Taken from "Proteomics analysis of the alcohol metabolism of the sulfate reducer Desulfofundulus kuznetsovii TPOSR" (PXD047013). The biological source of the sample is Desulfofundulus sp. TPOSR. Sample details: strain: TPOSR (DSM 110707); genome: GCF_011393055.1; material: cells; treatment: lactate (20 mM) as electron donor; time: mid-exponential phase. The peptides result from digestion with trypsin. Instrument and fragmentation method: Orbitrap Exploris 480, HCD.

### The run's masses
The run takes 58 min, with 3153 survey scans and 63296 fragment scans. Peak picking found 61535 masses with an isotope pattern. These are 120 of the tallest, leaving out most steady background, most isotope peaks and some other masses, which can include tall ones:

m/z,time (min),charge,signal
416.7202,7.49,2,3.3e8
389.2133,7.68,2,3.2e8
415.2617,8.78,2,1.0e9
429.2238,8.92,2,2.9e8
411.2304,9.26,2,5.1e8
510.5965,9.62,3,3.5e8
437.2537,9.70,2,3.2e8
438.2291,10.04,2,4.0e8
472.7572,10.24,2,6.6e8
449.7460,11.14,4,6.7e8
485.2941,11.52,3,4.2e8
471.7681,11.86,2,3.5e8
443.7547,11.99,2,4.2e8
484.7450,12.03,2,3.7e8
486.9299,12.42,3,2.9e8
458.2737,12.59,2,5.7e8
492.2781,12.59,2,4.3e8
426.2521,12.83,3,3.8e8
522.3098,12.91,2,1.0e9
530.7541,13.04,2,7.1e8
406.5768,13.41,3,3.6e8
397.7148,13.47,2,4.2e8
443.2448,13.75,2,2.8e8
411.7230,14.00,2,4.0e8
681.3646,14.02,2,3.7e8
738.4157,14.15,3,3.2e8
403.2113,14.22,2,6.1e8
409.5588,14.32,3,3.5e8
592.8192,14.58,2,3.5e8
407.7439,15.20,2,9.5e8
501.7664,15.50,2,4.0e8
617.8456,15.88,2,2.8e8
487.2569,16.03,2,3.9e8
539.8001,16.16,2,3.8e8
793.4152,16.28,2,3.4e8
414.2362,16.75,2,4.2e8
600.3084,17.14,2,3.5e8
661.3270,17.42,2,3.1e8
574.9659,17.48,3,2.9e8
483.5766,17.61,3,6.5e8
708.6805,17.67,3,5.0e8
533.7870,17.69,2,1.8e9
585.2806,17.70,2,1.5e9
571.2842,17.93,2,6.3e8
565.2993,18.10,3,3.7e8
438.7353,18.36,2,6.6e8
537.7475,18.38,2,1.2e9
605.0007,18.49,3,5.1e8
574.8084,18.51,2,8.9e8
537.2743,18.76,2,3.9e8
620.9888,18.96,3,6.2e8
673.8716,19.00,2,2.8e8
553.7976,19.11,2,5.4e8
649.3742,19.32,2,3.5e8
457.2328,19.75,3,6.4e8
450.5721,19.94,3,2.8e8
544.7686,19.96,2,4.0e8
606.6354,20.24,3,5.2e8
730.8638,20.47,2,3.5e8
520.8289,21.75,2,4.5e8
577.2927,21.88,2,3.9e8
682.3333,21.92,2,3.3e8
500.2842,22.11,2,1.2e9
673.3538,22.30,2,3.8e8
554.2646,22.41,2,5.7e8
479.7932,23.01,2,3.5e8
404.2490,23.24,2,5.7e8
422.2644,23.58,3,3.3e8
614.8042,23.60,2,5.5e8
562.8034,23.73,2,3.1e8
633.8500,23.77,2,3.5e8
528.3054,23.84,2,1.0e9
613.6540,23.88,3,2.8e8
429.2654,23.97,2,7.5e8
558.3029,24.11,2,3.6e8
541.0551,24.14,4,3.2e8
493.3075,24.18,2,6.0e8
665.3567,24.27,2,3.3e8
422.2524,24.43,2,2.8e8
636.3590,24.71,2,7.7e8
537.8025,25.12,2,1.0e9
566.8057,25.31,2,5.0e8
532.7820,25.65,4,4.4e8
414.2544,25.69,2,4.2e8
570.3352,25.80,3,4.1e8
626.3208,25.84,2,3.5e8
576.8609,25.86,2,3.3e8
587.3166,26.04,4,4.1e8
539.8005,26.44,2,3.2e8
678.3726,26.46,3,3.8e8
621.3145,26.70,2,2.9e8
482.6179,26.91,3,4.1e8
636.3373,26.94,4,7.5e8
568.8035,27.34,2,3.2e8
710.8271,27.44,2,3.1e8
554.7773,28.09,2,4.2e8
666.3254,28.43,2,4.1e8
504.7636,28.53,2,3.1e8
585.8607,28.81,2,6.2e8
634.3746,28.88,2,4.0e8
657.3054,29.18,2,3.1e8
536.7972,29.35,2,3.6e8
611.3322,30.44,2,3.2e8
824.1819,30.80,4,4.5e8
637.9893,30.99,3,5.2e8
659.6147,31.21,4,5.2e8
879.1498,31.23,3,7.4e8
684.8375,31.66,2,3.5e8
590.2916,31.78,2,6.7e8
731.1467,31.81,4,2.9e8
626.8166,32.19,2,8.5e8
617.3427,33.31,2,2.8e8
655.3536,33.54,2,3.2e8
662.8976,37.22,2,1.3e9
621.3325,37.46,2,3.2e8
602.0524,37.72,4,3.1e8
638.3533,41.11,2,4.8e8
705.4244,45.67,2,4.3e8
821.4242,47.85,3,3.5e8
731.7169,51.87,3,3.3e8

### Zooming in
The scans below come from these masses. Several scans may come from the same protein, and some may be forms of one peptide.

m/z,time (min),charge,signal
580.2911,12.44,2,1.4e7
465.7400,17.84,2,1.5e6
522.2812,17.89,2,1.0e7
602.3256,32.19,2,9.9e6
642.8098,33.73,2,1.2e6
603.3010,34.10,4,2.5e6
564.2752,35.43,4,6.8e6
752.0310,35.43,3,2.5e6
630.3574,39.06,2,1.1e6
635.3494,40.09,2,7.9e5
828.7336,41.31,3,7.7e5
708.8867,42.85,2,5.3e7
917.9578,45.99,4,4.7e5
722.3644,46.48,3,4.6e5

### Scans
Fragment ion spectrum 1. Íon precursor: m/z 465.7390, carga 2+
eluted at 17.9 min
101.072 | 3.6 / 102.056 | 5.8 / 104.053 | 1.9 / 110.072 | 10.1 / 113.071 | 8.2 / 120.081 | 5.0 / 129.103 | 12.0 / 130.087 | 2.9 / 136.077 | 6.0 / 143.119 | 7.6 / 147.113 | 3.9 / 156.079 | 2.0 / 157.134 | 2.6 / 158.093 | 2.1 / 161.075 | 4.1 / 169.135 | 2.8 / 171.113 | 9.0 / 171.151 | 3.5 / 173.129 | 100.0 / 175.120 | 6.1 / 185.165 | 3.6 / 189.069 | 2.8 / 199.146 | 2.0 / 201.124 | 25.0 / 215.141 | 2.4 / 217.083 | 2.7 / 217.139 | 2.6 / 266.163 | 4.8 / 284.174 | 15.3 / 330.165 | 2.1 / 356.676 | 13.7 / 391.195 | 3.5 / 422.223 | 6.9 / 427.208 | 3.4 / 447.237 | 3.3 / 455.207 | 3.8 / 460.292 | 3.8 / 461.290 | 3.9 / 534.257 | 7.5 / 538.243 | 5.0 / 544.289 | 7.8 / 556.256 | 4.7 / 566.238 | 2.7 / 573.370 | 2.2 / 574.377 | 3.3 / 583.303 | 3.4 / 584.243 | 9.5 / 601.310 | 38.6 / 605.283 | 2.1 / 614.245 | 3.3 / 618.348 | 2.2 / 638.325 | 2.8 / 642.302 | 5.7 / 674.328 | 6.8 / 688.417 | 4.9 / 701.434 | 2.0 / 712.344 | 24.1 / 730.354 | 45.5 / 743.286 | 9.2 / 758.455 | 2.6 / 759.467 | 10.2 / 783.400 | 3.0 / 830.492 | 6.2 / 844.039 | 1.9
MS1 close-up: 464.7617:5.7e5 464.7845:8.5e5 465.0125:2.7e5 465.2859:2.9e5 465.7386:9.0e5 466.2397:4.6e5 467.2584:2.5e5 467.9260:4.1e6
Ranking: {"SLEGPYHK": 0.99}
Protein: Ribonucleoside-triphosphate reductase class III catalytic subunit (SAMN02745219_00654, A0A1M6CET6, Desulfofundulus thermosubterraneus)
Labelled peaks: 147.11 y1, 284.17 y2, 447.24 y3, 544.29 y4, 601.31 y5, 730.35 y6, 422.22 y7 2+, 201.12 b2, 330.17 b3, 129.10 y1-H2O, 130.09 y1-NH3, 266.16 y2-H2O, 712.34 y6-H2O, 356.68 y6-H2O 2+, 173.13 a2, 455.21 int(GPYH), 102.06 Imm-E, 110.07 Imm-H, 136.08 Imm-Y

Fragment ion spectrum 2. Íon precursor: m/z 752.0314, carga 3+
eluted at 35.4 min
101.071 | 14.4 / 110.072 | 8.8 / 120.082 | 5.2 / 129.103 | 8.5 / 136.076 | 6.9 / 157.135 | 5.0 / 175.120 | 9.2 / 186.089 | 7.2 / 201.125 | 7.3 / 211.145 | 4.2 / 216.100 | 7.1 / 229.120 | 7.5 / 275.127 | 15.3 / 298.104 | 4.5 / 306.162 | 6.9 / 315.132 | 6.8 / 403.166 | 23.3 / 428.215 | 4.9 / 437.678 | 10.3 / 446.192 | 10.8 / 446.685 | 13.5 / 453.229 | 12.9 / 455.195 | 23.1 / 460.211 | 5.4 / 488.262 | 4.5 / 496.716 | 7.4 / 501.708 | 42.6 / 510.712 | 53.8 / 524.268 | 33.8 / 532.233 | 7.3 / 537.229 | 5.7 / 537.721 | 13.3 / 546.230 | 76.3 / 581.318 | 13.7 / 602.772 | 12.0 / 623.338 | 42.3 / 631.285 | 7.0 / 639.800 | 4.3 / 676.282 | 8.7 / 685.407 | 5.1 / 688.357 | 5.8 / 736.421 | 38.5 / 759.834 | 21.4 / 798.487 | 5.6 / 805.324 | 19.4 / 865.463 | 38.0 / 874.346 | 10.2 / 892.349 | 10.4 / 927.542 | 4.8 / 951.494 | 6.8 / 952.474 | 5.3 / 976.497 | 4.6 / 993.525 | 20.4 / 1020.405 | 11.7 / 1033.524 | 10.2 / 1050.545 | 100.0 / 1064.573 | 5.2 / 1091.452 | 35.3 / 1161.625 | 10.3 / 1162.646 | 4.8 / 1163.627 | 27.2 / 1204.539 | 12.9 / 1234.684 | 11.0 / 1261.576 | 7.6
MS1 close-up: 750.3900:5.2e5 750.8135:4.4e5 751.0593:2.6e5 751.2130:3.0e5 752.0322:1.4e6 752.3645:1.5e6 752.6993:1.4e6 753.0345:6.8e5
Ranking: {"HHGQSEESQALGQEIVAFMR": 0.50, "HHGQSEESQAIGQEIVAFMR": 0.50}
Protein: Ribonucleoside-triphosphate reductase class III catalytic subunit (SAMN02745219_00654, A0A1M6CET6, Desulfofundulus thermosubterraneus)
Labelled peaks for the leading candidate: 175.12 y1, 306.16 y2, 453.23 y3, 524.27 y4, 623.34 y5, 736.42 y6, 865.46 y7, 993.53 y8, 1050.55 y9, 1163.63 y10, 275.13 b2, 460.21 b4, 676.28 b6, 805.32 b7, 403.17 b7 2+, 892.35 b8, 446.69 b8 2+, 510.71 b9 2+, 1091.45 b10, 546.23 b10 2+, 1204.54 b11, 602.77 b11 2+, 631.29 b12 2+, 759.83 b14 2+, 976.50 y8-NH3, 488.26 y8-H2O 2+, 1033.52 y9-NH3, 874.35 b8-H2O, 437.68 b8-H2O 2+, 501.71 b9-H2O 2+, 537.23 b10-H2O 2+, 537.72 b10-NH3 2+, 186.09 int(GQ), 216.10 int(QS), 315.13 int(GQE), 428.22 int(LGQE), 101.07 Imm-Q, 110.07 Imm-H, 120.08 Imm-F

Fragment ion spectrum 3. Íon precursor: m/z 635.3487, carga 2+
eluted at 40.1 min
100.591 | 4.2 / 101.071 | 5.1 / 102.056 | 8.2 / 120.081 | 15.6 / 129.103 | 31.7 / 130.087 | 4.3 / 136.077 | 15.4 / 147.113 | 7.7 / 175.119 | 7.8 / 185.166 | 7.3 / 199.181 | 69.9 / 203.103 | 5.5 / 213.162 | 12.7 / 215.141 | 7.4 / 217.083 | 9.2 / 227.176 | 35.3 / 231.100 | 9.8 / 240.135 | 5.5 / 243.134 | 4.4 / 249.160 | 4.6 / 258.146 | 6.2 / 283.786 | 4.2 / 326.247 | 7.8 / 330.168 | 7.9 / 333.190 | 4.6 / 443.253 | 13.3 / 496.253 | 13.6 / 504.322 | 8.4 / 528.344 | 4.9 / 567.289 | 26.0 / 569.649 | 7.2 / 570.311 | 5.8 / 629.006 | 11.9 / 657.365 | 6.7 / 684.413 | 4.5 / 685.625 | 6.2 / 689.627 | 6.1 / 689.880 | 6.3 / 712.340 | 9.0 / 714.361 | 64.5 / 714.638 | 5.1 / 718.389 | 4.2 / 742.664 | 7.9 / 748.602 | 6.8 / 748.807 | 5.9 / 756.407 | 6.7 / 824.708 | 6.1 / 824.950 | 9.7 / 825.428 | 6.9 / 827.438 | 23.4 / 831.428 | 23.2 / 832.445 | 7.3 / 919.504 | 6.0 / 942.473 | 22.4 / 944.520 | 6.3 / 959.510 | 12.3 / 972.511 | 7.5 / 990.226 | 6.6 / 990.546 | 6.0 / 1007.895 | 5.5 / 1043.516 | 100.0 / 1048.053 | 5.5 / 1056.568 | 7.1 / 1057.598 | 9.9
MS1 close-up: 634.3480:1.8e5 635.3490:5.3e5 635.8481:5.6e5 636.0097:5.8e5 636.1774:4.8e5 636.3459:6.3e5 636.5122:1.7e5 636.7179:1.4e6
Ranking: {"LITDIFAYASR": 0.99}
Protein: Methylmalonyl-CoA mutase (GFC01_06205, A0A6N7IQJ7, Desulfofundulus thermobenzoicus)
Labelled peaks: 175.12 y1, 333.19 y3, 496.25 y4, 567.29 y5, 714.36 y6, 827.44 y7, 942.47 y8, 1043.52 y9, 227.18 b2, 443.25 b4, 919.50 b8-H2O, 990.55 b9-H2O, 199.18 a2, 215.14 int(IT), 217.08 int(TD), 330.17 int(ITD), 120.08 Imm-F, 136.08 Imm-Y

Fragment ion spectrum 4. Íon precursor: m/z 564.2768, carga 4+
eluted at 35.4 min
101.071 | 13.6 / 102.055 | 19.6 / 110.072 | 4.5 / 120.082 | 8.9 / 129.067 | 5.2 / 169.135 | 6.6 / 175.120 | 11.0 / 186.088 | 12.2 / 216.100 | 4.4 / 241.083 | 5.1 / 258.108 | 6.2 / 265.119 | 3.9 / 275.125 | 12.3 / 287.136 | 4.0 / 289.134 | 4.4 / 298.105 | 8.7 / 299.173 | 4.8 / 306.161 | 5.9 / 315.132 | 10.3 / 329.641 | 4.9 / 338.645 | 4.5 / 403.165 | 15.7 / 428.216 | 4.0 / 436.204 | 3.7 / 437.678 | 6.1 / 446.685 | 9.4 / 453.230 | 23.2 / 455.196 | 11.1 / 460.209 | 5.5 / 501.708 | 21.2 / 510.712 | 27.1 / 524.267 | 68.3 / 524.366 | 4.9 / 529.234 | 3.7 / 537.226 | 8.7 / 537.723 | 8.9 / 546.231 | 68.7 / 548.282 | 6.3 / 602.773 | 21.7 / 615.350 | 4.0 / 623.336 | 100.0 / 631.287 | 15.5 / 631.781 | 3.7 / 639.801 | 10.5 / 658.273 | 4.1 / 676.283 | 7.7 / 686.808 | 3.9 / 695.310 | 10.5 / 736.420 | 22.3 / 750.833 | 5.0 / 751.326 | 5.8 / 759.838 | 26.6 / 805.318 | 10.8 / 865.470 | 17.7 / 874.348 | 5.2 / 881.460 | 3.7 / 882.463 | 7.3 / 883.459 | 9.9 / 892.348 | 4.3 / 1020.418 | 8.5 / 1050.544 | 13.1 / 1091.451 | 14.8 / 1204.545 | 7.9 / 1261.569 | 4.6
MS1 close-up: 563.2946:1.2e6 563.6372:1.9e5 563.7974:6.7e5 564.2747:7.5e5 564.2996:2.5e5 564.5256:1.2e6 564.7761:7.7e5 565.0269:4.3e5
Ranking: {"HHGQSEESQALGQEIVAFMR": 0.50, "HHGQSEESQAIGQEIVAFMR": 0.50}
Protein: Ribonucleoside-triphosphate reductase class III catalytic subunit (SAMN02745219_00654, A0A1M6CET6, Desulfofundulus thermosubterraneus)
Labelled peaks for the leading candidate: 175.12 y1, 306.16 y2, 453.23 y3, 524.27 y4, 623.34 y5, 736.42 y6, 865.47 y7, 1050.54 y9, 275.13 b2, 460.21 b4, 676.28 b6, 338.65 b6 2+, 805.32 b7, 403.17 b7 2+, 892.35 b8, 446.69 b8 2+, 1020.42 b9, 510.71 b9 2+, 1091.45 b10, 546.23 b10 2+, 1204.55 b11, 602.77 b11 2+, 1261.57 b12, 631.29 b12 2+, 695.31 b13 2+, 759.84 b14 2+, 289.13 y2-NH3, 436.20 y3-NH3, 529.23 b5-H2O, 265.12 b5-H2O 2+, 658.27 b6-H2O, 329.64 b6-H2O 2+, 874.35 b8-H2O, 437.68 b8-H2O 2+, 501.71 b9-H2O 2+, 537.23 b10-H2O 2+, 537.72 b10-NH3 2+, 686.81 b13-NH3 2+, 750.83 b14-H2O 2+, 751.33 b14-NH3 2+, 186.09 int(GQ), 216.10 int(QS), 258.11 int(QE), 287.14 int(SQA), 299.17 int(LGQ), 315.13 int(GQE), 428.22 int(LGQE), 101.07 Imm-Q, 102.06 Imm-E, 110.07 Imm-H, 120.08 Imm-F

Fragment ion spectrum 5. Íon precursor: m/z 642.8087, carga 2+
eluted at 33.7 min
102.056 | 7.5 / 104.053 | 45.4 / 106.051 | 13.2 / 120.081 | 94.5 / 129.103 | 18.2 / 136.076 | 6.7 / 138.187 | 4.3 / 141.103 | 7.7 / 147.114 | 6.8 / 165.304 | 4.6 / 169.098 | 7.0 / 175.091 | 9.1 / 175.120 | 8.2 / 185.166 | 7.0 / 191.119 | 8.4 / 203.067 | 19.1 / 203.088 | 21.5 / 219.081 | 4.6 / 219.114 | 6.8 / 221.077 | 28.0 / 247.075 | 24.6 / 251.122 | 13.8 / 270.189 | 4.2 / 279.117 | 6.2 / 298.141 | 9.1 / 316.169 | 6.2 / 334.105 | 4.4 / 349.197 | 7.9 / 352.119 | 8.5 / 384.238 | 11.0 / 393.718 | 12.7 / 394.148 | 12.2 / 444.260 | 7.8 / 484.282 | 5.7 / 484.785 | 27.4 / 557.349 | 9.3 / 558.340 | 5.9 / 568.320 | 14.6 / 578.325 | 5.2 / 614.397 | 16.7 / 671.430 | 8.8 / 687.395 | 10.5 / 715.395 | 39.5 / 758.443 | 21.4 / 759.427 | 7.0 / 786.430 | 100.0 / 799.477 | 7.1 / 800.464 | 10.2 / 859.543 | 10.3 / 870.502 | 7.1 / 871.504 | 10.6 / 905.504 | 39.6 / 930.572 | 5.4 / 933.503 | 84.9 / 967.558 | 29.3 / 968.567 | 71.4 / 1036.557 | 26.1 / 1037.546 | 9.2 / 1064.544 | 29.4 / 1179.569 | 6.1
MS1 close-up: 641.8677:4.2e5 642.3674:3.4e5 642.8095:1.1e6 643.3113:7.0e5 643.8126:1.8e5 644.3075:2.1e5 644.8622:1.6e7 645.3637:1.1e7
Ranking: {"RLNPSFAFMDS": 0.99}
Protein: Ribonucleoside-triphosphate reductase class III catalytic subunit (SAMN02745219_00654, A0A1M6CET6, Desulfofundulus thermosubterraneus)
Labelled peaks: 106.05 y1, 221.08 y2, 352.12 y3, 270.19 b2, 384.24 b3, 568.32 b5, 715.40 b6, 786.43 b7, 393.72 b7 2+, 933.50 b8, 1064.54 b9, 1179.57 b10, 203.07 y2-H2O, 334.11 y3-H2O, 349.20 b6-H2O 2+, 687.40 a6, 905.50 a8, 191.12 int(FA-CO), 219.08 int(MD-CO), 219.11 int(FA), 247.08 int(MD), 251.12 int(FM-CO), 279.12 int(FM), 394.15 int(FMD), 104.05 Imm-M, 120.08 Imm-F

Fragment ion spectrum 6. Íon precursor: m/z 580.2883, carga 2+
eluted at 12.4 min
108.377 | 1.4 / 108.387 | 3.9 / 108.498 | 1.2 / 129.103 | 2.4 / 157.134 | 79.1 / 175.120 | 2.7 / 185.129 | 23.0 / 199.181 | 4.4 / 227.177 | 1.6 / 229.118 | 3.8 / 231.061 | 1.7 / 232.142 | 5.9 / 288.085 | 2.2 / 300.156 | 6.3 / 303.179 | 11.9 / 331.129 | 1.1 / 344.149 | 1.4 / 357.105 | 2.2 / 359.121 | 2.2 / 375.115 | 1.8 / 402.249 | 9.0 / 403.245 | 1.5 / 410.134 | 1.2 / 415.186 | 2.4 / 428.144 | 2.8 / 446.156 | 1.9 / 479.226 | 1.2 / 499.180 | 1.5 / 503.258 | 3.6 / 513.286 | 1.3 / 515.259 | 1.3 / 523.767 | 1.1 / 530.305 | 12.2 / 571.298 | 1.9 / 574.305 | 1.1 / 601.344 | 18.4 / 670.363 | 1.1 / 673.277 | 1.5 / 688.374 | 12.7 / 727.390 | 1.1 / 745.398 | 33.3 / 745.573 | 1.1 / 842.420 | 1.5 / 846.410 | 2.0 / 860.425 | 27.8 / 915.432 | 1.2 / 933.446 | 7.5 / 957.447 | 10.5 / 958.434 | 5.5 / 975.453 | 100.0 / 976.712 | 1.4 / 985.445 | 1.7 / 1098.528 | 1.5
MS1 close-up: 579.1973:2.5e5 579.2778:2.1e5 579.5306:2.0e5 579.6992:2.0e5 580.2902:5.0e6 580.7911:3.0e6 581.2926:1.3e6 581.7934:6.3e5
Ranking: {"AIDDGSAQVAGR": 0.90}
Protein: Electron transfer flavoprotein subunit beta (GFC01_15160, A0A6N7IVT4, Desulfofundulus thermobenzoicus)
Labelled peaks: 175.12 y1, 232.14 y2, 303.18 y3, 402.25 y4, 530.31 y5, 601.34 y6, 688.37 y7, 745.40 y8, 860.43 y9, 975.45 y10, 185.13 b2, 300.16 b3, 415.19 b4, 670.36 y7-H2O, 727.39 y8-H2O, 842.42 y9-H2O, 957.45 y10-H2O, 958.43 y10-NH3, 479.23 y10-H2O 2+, 157.13 a2, 229.12 int(ID), 231.06 int(DD), 288.09 int(DDG), 331.13 int(DGSA), 344.15 int(IDD), 375.12 int(DDGS)

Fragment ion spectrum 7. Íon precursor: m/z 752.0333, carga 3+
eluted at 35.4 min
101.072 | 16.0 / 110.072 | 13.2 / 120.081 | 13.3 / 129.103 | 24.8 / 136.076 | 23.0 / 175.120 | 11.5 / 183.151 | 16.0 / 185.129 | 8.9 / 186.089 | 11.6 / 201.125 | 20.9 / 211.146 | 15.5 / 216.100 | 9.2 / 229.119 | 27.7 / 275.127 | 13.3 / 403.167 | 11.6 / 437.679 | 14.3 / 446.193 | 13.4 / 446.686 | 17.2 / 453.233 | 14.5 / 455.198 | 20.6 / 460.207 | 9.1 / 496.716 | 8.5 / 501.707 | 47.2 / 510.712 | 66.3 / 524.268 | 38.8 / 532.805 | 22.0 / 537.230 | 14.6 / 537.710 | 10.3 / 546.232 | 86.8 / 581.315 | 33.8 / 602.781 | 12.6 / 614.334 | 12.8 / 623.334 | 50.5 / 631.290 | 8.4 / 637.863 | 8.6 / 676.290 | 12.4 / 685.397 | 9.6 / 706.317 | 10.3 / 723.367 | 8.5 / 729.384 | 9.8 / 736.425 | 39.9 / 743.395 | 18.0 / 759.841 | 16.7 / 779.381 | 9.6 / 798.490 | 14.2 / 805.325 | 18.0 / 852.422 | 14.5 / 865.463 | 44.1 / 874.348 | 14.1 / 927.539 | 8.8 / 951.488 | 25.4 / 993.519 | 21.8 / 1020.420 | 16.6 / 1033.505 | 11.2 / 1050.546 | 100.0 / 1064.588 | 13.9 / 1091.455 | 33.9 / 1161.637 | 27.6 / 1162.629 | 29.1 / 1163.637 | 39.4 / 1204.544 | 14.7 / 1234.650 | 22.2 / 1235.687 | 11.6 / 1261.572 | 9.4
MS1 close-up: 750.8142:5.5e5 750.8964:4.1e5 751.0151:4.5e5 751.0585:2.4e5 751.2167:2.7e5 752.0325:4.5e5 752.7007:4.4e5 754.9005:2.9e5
Ranking: {"HHGQSEESQALGQEIVAFMR": 0.50, "HHGQSEESQAIGQEIVAFMR": 0.50}
Protein: Ribonucleoside-triphosphate reductase class III catalytic subunit (SAMN02745219_00654, A0A1M6CET6, Desulfofundulus thermosubterraneus)
Labelled peaks for the leading candidate: 175.12 y1, 453.23 y3, 524.27 y4, 623.33 y5, 736.43 y6, 865.46 y7, 993.52 y8, 1050.55 y9, 1163.64 y10, 1234.65 y11, 275.13 b2, 460.21 b4, 676.29 b6, 805.33 b7, 403.17 b7 2+, 446.69 b8 2+, 1020.42 b9, 510.71 b9 2+, 1091.46 b10, 546.23 b10 2+, 1204.54 b11, 602.78 b11 2+, 1261.57 b12, 631.29 b12 2+, 759.84 b14 2+, 1033.51 y9-NH3, 874.35 b8-H2O, 437.68 b8-H2O 2+, 501.71 b9-H2O 2+, 537.23 b10-H2O 2+, 537.71 b10-NH3 2+, 185.13 int(AL), 186.09 int(GQ), 216.10 int(QS), 101.07 Imm-Q, 110.07 Imm-H, 120.08 Imm-F

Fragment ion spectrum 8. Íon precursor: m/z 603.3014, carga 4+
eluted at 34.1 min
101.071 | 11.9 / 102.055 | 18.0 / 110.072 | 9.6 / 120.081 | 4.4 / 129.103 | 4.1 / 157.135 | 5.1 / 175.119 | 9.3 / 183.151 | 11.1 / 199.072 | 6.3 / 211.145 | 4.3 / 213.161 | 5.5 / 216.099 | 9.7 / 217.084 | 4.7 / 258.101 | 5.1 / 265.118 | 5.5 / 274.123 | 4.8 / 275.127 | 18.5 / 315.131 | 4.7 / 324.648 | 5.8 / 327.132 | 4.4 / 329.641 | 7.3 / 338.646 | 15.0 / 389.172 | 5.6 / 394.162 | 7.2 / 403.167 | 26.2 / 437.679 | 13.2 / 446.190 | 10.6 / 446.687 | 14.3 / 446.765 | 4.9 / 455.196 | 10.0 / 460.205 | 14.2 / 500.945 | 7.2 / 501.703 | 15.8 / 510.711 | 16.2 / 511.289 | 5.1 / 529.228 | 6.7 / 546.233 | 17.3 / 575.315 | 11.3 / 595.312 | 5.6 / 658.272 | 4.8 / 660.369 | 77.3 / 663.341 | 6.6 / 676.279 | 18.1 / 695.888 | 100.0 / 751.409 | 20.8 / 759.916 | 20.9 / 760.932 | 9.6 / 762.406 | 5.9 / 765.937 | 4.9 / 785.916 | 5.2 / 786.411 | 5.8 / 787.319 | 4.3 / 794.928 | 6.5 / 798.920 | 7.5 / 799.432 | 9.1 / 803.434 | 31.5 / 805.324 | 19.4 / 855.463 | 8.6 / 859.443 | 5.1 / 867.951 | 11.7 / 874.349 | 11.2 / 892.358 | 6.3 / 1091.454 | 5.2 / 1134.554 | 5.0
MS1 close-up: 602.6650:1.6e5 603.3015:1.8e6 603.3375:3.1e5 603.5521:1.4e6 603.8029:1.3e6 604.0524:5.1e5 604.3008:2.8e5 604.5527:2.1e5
Ranking: {"HHGQSEESQALGQEIVAFMRR": 0.50, "HHGQSEESQAIGQEIVAFMRR": 0.50}
Protein: Ribonucleoside-triphosphate reductase class III catalytic subunit (SAMN02745219_00654, A0A1M6CET6, Desulfofundulus thermosubterraneus)
Labelled peaks for the leading candidate: 175.12 y1, 446.77 y7 2+, 511.29 y8 2+, 575.32 y9 2+, 660.37 y11 2+, 695.89 y12 2+, 759.92 y13 2+, 803.43 y14 2+, 867.95 y15 2+, 275.13 b2, 460.21 b4, 274.12 b5 2+, 676.28 b6, 338.65 b6 2+, 805.32 b7, 403.17 b7 2+, 892.36 b8, 446.69 b8 2+, 510.71 b9 2+, 1091.45 b10, 546.23 b10 2+, 663.34 y5-NH3, 762.41 y6-NH3, 595.31 y10-NH3 2+, 751.41 y13-NH3 2+, 794.93 y14-NH3 2+, 859.44 y15-NH3 2+, 529.23 b5-H2O, 265.12 b5-H2O 2+, 658.27 b6-H2O, 329.64 b6-H2O 2+, 787.32 b7-H2O, 394.16 b7-H2O 2+, 874.35 b8-H2O, 437.68 b8-H2O 2+, 501.70 b9-H2O 2+, 199.07 int(SE-H2O), 213.16 int(IV), 216.10 int(QS), 217.08 int(SE), 315.13 int(GQE), 101.07 Imm-Q, 102.06 Imm-E, 110.07 Imm-H, 120.08 Imm-F

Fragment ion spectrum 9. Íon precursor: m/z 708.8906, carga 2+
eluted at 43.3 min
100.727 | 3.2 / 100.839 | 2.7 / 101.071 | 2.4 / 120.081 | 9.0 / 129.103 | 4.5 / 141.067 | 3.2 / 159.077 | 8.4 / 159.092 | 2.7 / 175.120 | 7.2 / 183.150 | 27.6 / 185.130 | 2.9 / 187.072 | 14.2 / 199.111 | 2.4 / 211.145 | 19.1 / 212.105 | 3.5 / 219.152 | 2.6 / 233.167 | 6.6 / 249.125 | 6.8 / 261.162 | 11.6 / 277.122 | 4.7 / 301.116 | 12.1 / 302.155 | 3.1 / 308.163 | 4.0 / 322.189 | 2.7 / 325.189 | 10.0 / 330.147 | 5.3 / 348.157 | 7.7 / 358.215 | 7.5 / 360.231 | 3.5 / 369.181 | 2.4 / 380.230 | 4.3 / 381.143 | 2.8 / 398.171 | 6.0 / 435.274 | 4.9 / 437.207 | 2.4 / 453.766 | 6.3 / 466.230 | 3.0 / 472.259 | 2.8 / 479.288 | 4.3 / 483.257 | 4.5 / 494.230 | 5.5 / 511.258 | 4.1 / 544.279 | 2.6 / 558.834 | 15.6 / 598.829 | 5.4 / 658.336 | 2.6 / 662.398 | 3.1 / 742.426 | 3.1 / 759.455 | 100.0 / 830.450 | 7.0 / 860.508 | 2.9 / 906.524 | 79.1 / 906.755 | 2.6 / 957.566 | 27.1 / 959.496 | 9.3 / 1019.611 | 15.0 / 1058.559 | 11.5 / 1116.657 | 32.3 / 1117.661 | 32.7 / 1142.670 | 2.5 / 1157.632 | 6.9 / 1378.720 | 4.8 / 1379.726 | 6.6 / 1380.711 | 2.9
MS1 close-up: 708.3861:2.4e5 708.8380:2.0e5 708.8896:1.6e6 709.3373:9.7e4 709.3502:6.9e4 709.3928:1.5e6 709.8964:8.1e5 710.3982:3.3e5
Ranking: {"GENPIFPNIIFR": 0.99}
Protein: Ribonucleoside-triphosphate reductase class III catalytic subunit (SAMN02745219_00654, A0A1M6CET6, Desulfofundulus thermosubterraneus)
Labelled peaks: 175.12 y1, 322.19 y2, 435.27 y3, 662.40 y5, 759.46 y6, 380.23 y6 2+, 906.52 y7, 453.77 y7 2+, 1019.61 y8, 1116.66 y9, 558.83 y9 2+, 187.07 b2, 301.12 b3, 398.17 b4, 511.26 b5, 742.43 y6-NH3, 381.14 b4-NH3, 494.23 b5-NH3, 159.08 a2, 483.26 a5, 183.15 int(PI-CO), 211.15 int(PI), 212.11 int(NP), 233.17 int(IF-CO), 261.16 int(IF), 325.19 int(NPI), 358.22 int(PIF), 472.26 int(NPIF), 120.08 Imm-F, 1117.66 y9 iso1

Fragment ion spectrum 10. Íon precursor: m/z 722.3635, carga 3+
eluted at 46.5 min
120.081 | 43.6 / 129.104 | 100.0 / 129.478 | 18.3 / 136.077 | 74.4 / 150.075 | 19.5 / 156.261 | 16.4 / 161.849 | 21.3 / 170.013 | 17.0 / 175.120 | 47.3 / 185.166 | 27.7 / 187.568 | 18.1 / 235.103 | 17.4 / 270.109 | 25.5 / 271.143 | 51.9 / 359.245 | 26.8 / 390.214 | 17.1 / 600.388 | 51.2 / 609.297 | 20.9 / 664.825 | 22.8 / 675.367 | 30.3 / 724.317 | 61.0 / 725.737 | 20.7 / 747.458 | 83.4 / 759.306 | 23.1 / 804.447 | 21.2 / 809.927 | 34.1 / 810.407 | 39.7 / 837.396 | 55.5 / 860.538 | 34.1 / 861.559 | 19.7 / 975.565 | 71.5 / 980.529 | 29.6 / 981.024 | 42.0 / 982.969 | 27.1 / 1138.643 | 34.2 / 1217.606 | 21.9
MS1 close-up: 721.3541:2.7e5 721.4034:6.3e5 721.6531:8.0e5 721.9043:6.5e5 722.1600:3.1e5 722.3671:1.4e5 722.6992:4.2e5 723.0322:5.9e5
Ranking: {"GVNFEPGDPNYDLFQLAIR": 0.99}
Protein: Ribonucleoside-triphosphate reductase class III catalytic subunit (SAMN02745219_00654, A0A1M6CET6, Desulfofundulus thermosubterraneus)
Labelled peaks: 175.12 y1, 359.25 y3, 600.39 y5, 747.46 y6, 860.54 y7, 975.57 y8, 1138.64 y9, 675.37 y11 2+, 809.93 y14 2+, 271.14 b3, 129.10 a2, 270.11 int(PGD), 120.08 Imm-F, 136.08 Imm-Y

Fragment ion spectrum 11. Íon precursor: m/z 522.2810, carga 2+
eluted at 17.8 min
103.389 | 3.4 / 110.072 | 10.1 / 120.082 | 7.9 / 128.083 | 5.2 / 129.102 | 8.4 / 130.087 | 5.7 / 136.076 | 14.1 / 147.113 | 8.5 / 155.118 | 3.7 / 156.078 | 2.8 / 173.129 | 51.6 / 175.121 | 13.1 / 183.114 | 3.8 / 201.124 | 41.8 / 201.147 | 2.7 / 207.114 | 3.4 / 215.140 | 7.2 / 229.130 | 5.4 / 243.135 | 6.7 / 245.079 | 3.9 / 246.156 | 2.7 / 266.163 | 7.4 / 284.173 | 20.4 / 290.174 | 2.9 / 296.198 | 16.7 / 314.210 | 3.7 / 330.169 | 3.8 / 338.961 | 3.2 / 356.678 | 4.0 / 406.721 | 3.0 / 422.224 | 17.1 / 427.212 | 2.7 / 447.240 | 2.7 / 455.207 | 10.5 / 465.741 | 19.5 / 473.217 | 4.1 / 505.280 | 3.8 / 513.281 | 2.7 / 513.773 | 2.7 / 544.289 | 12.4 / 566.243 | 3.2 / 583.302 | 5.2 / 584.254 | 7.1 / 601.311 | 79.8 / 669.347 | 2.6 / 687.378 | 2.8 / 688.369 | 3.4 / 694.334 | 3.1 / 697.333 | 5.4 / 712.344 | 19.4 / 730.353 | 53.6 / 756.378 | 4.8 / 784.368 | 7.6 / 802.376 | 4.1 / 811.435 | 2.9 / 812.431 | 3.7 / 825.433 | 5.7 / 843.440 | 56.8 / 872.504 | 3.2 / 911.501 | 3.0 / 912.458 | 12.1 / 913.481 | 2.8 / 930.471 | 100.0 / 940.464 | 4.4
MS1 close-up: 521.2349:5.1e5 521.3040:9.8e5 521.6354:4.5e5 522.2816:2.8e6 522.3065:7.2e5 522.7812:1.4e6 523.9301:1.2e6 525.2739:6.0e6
Against scan 1, this peptide measures about 113.08 Da heavier. The peaks in common include that scan's y1, y2, y3, y4, y5, y6 and y7 2+. Moved by the same mass: that scan's b2 to 314.21 (b3 here).
Ranking: {"ISLEGPYHK": 0.99}
Protein: Ribonucleoside-triphosphate reductase class III catalytic subunit (SAMN02745219_00654, A0A1M6CET6, Desulfofundulus thermosubterraneus)
Labelled peaks: 147.11 y1, 284.17 y2, 447.24 y3, 544.29 y4, 601.31 y5, 730.35 y6, 843.44 y7, 422.22 y7 2+, 930.47 y8, 465.74 y8 2+, 201.12 b2, 314.21 b3, 129.10 y1-H2O, 130.09 y1-NH3, 266.16 y2-H2O, 712.34 y6-H2O, 356.68 y6-H2O 2+, 825.43 y7-H2O, 912.46 y8-H2O, 183.11 b2-H2O, 296.20 b3-H2O, 173.13 a2, 513.28 p-H2O 2+, 513.77 p-NH3 2+, 215.14 int(LE-CO), 243.14 int(LE), 330.17 int(SLE), 455.21 int(GPYH), 110.07 Imm-H, 136.08 Imm-Y

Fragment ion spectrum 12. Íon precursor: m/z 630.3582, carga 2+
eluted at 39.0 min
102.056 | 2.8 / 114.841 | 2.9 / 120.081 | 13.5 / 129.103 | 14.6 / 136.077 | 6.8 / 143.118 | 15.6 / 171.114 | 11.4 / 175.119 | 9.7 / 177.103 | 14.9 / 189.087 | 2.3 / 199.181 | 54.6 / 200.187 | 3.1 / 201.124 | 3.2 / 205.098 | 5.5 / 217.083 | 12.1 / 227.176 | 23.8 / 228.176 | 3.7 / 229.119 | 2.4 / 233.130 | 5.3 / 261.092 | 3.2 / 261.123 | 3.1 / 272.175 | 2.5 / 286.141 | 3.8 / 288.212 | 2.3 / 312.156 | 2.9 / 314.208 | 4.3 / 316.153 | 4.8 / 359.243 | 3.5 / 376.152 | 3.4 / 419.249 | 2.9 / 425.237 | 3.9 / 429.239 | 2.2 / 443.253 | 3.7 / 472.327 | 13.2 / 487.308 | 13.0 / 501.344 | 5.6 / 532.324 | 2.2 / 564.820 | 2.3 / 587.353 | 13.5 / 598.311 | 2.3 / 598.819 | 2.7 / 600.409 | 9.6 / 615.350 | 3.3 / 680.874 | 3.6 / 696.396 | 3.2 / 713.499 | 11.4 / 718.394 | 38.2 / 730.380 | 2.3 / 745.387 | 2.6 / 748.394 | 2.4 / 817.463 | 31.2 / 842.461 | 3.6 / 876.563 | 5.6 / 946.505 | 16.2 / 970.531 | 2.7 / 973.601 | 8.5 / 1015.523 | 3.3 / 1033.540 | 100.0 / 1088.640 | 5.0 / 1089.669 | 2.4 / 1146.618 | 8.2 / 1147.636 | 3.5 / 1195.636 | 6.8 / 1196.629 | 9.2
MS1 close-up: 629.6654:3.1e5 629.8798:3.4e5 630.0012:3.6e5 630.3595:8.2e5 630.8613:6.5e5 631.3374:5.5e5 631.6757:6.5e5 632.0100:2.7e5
Ranking: {"LLSEVMDLAIR": 0.99}
Protein: Ribonucleoside-triphosphate reductase class III catalytic subunit (SAMN02745219_00654, A0A1M6CET6, Desulfofundulus thermosubterraneus)
Labelled peaks: 175.12 y1, 359.24 y3, 472.33 y4, 587.35 y5, 718.39 y6, 817.46 y7, 946.51 y8, 1033.54 y9, 1146.62 y10, 227.18 b2, 314.21 b3, 443.25 b4, 1015.52 y9-H2O, 425.24 b4-H2O, 199.18 a2, 189.09 int(SE-CO), 201.12 int(LS), 217.08 int(SE), 229.12 int(EV), 316.15 int(SEV), 429.24 int(LSEV), 102.06 Imm-E

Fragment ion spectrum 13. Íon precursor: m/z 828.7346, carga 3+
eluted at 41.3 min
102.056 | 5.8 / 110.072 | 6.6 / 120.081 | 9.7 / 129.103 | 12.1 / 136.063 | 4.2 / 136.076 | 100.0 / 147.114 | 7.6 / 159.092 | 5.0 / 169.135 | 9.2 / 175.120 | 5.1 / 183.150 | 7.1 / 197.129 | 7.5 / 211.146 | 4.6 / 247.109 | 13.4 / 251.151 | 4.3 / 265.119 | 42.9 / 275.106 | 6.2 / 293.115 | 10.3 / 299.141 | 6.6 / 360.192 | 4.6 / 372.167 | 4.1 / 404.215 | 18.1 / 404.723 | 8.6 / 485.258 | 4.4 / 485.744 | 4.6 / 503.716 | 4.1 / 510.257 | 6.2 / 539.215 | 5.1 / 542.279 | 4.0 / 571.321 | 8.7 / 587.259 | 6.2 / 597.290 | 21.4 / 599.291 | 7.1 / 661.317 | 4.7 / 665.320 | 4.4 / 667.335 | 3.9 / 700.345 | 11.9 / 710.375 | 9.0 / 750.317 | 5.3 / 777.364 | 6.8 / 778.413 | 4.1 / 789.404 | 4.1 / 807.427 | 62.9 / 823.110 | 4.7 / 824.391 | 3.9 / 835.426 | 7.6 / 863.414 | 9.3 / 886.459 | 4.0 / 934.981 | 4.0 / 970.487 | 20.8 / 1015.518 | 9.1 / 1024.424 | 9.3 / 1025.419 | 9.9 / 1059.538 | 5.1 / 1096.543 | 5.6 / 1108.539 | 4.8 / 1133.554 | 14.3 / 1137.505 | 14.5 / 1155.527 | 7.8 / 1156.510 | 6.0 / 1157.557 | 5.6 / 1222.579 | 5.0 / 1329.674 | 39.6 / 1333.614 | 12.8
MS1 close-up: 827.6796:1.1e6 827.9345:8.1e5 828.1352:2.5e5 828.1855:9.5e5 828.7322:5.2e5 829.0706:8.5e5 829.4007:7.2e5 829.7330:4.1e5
Ranking: {"EYYTNSFHIPVYYPISSFEK": 0.90}
Protein: Ribonucleoside-triphosphate reductase class III catalytic subunit (SAMN02745219_00654, A0A1M6CET6, Desulfofundulus thermosubterraneus)
Labelled peaks: 147.11 y1, 510.26 y4, 597.29 y5, 710.38 y6, 807.43 y7, 404.22 y7 2+, 970.49 y8, 485.74 y8 2+, 1133.55 y9, 1329.67 y11, 1096.54 y18 2+, 293.12 b2, 129.10 y1-H2O, 275.11 b2-H2O, 539.22 b4-H2O, 1024.42 b8-H2O, 1137.51 b9-H2O, 1333.61 b11-H2O, 102.06 a1, 265.12 a2, 169.14 int(PV-CO), 183.15 int(IP-CO), 197.13 int(PV), 211.15 int(IP), 251.15 int(HI), 360.19 int(PVY), 372.17 int(SFH), 661.32 int(PISSFE), 110.07 Imm-H, 120.08 Imm-F, 136.08 Imm-Y, 1025.42 b8-H2O iso1

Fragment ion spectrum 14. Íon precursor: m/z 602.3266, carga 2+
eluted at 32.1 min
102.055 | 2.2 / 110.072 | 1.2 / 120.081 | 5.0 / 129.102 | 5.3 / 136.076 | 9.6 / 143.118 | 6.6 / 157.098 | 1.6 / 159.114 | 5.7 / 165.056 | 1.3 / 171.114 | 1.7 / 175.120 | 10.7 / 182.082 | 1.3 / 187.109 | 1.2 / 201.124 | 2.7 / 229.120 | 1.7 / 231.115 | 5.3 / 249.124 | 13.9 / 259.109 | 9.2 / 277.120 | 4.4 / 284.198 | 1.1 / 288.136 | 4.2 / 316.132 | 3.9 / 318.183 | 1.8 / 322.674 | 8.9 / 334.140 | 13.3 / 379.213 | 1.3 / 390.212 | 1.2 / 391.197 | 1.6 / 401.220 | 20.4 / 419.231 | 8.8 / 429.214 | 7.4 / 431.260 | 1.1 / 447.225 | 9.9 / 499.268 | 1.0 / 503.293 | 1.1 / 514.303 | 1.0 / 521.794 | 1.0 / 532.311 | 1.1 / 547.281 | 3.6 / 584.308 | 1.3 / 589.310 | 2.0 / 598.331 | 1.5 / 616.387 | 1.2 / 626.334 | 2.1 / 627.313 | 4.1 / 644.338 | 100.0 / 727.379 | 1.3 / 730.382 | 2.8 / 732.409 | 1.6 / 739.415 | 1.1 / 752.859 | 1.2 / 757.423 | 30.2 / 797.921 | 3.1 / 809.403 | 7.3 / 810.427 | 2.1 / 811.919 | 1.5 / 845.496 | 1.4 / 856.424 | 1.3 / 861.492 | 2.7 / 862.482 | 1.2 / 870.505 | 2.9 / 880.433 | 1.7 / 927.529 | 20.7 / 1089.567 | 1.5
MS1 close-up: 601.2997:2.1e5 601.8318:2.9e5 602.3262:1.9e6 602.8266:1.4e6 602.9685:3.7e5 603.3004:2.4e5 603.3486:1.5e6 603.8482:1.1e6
Ranking: {"EFGIIPGVTDR": 0.99}
Protein: Ribonucleoside-triphosphate reductase class III catalytic subunit (SAMN02745219_00654, A0A1M6CET6, Desulfofundulus thermosubterraneus)
Labelled peaks: 175.12 y1, 391.20 y3, 547.28 y5, 644.34 y6, 322.67 y6 2+, 757.42 y7, 379.21 y7 2+, 870.51 y8, 927.53 y9, 277.12 b2, 334.14 b3, 447.23 b4, 626.33 y6-H2O, 627.31 y6-NH3, 739.42 y7-H2O, 259.11 b2-H2O, 316.13 b3-H2O, 429.21 b4-H2O, 102.06 a1, 249.12 a2, 419.23 a4, 129.10 int(GV-CO), 143.12 int(GI-CO), 157.10 int(GV), 171.11 int(GI), 201.12 int(VT), 284.20 int(GII), 318.18 int(FGI), 120.08 Imm-F
Probable co-eluting peptide: RDLGGVEEAYQEVWR, charge 3, m/z 602.97; its peaks: 589.31 y4, 598.33 b6, 727.38 b7, 856.42 b8, 880.43 y6

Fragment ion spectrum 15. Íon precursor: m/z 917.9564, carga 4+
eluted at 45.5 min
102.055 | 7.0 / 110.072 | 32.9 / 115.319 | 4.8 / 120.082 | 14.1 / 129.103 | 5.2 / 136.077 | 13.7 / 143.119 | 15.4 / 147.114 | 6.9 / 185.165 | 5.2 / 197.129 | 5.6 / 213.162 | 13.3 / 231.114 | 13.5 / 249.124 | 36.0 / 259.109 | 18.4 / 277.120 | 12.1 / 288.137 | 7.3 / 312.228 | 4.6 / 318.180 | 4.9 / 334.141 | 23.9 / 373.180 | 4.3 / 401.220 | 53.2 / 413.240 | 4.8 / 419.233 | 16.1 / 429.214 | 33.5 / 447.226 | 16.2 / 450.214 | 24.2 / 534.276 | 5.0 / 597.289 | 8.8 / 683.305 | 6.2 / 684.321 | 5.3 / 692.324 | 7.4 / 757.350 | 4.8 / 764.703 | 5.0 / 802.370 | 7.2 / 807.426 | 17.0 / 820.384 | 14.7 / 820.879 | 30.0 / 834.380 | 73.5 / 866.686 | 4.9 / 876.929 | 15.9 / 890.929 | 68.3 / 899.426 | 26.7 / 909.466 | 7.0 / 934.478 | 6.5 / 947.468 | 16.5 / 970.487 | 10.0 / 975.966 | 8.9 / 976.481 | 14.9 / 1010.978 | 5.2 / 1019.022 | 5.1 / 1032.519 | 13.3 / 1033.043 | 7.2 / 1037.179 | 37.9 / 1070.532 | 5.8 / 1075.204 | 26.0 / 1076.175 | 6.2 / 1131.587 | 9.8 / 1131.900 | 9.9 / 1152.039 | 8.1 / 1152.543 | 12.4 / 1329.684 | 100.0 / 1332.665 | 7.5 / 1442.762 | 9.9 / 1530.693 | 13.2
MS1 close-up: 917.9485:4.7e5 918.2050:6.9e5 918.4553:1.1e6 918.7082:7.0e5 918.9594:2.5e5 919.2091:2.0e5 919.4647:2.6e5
Compared with scan 13, the neutral mass is about 1184.61 Da heavier. The peaks in common include scan 13's y1, y5, y7, y8 and y11.
Ranking: {"EFGIIPGVTDREYYTNSFHIPVYYPISSFEK": 0.90}
Protein: Ribonucleoside-triphosphate reductase class III catalytic subunit (SAMN02745219_00654, A0A1M6CET6, Desulfofundulus thermosubterraneus)
Labelled peaks: 147.11 y1, 597.29 y5, 807.43 y7, 970.49 y8, 1329.68 y11, 1442.76 y12, 1037.18 y26 3+, 1131.59 y29 3+, 277.12 b2, 334.14 b3, 447.23 b4, 1131.90 b29 3+, 129.10 y1-H2O, 259.11 b2-H2O, 429.21 b4-H2O, 102.06 a1, 249.12 a2, 419.23 a4, 197.13 int(PV), 110.07 Imm-H, 120.08 Imm-F, 136.08 Imm-Y

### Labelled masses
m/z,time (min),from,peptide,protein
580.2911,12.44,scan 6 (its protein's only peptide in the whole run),AIDDGSAQVAGR,Electron transfer flavoprotein subunit beta (A0A6N7IVT4) (rests on one peptide)
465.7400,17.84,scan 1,SLEGPYHK,Ribonucleoside-triphosphate reductase class III catalytic subunit (A0A1M6CET6)
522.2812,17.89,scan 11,ISLEGPYHK,Ribonucleoside-triphosphate reductase class III catalytic subunit (A0A1M6CET6)
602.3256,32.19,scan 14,EFGIIPGVTDR,Ribonucleoside-triphosphate reductase class III catalytic subunit (A0A1M6CET6)
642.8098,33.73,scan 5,RLNPSFAFMDS,Ribonucleoside-triphosphate reductase class III catalytic subunit (A0A1M6CET6)
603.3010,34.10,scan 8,HHGQSEESQALGQEIVAFMRR (I or L uncertain),Ribonucleoside-triphosphate reductase class III catalytic subunit (A0A1M6CET6)
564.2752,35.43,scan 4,HHGQSEESQALGQEIVAFMR (I or L uncertain),Ribonucleoside-triphosphate reductase class III catalytic subunit (A0A1M6CET6)
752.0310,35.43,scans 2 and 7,HHGQSEESQALGQEIVAFMR (I or L uncertain),Ribonucleoside-triphosphate reductase class III catalytic subunit (A0A1M6CET6)
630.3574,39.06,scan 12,LLSEVMDLAIR,Ribonucleoside-triphosphate reductase class III catalytic subunit (A0A1M6CET6)
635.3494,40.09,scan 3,LITDIFAYASR,Methylmalonyl-CoA mutase (A0A6N7IQJ7)
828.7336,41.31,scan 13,EYYTNSFHIPVYYPISSFEK,Ribonucleoside-triphosphate reductase class III catalytic subunit (A0A1M6CET6)
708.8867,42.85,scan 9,GENPIFPNIIFR,Ribonucleoside-triphosphate reductase class III catalytic subunit (A0A1M6CET6)
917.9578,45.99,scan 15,EFGIIPGVTDREYYTNSFHIPVYYPISSFEK,Ribonucleoside-triphosphate reductase class III catalytic subunit (A0A1M6CET6)
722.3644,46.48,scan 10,GVNFEPGDPNYDLFQLAIR,Ribonucleoside-triphosphate reductase class III catalytic subunit (A0A1M6CET6)

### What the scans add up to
- Scans 1, 2, 4, 5, 7, 8, 9, 10, 11, 12, 13, 14 and 15: 11 peptides of Ribonucleoside-triphosphate reductase class III catalytic subunit (SAMN02745219_00654, A0A1M6CET6, Desulfofundulus thermosubterraneus). These scans cover residues 295-306, 310-328, 333-343, 402-412, 477-497 and 531-570 of its 672 residues.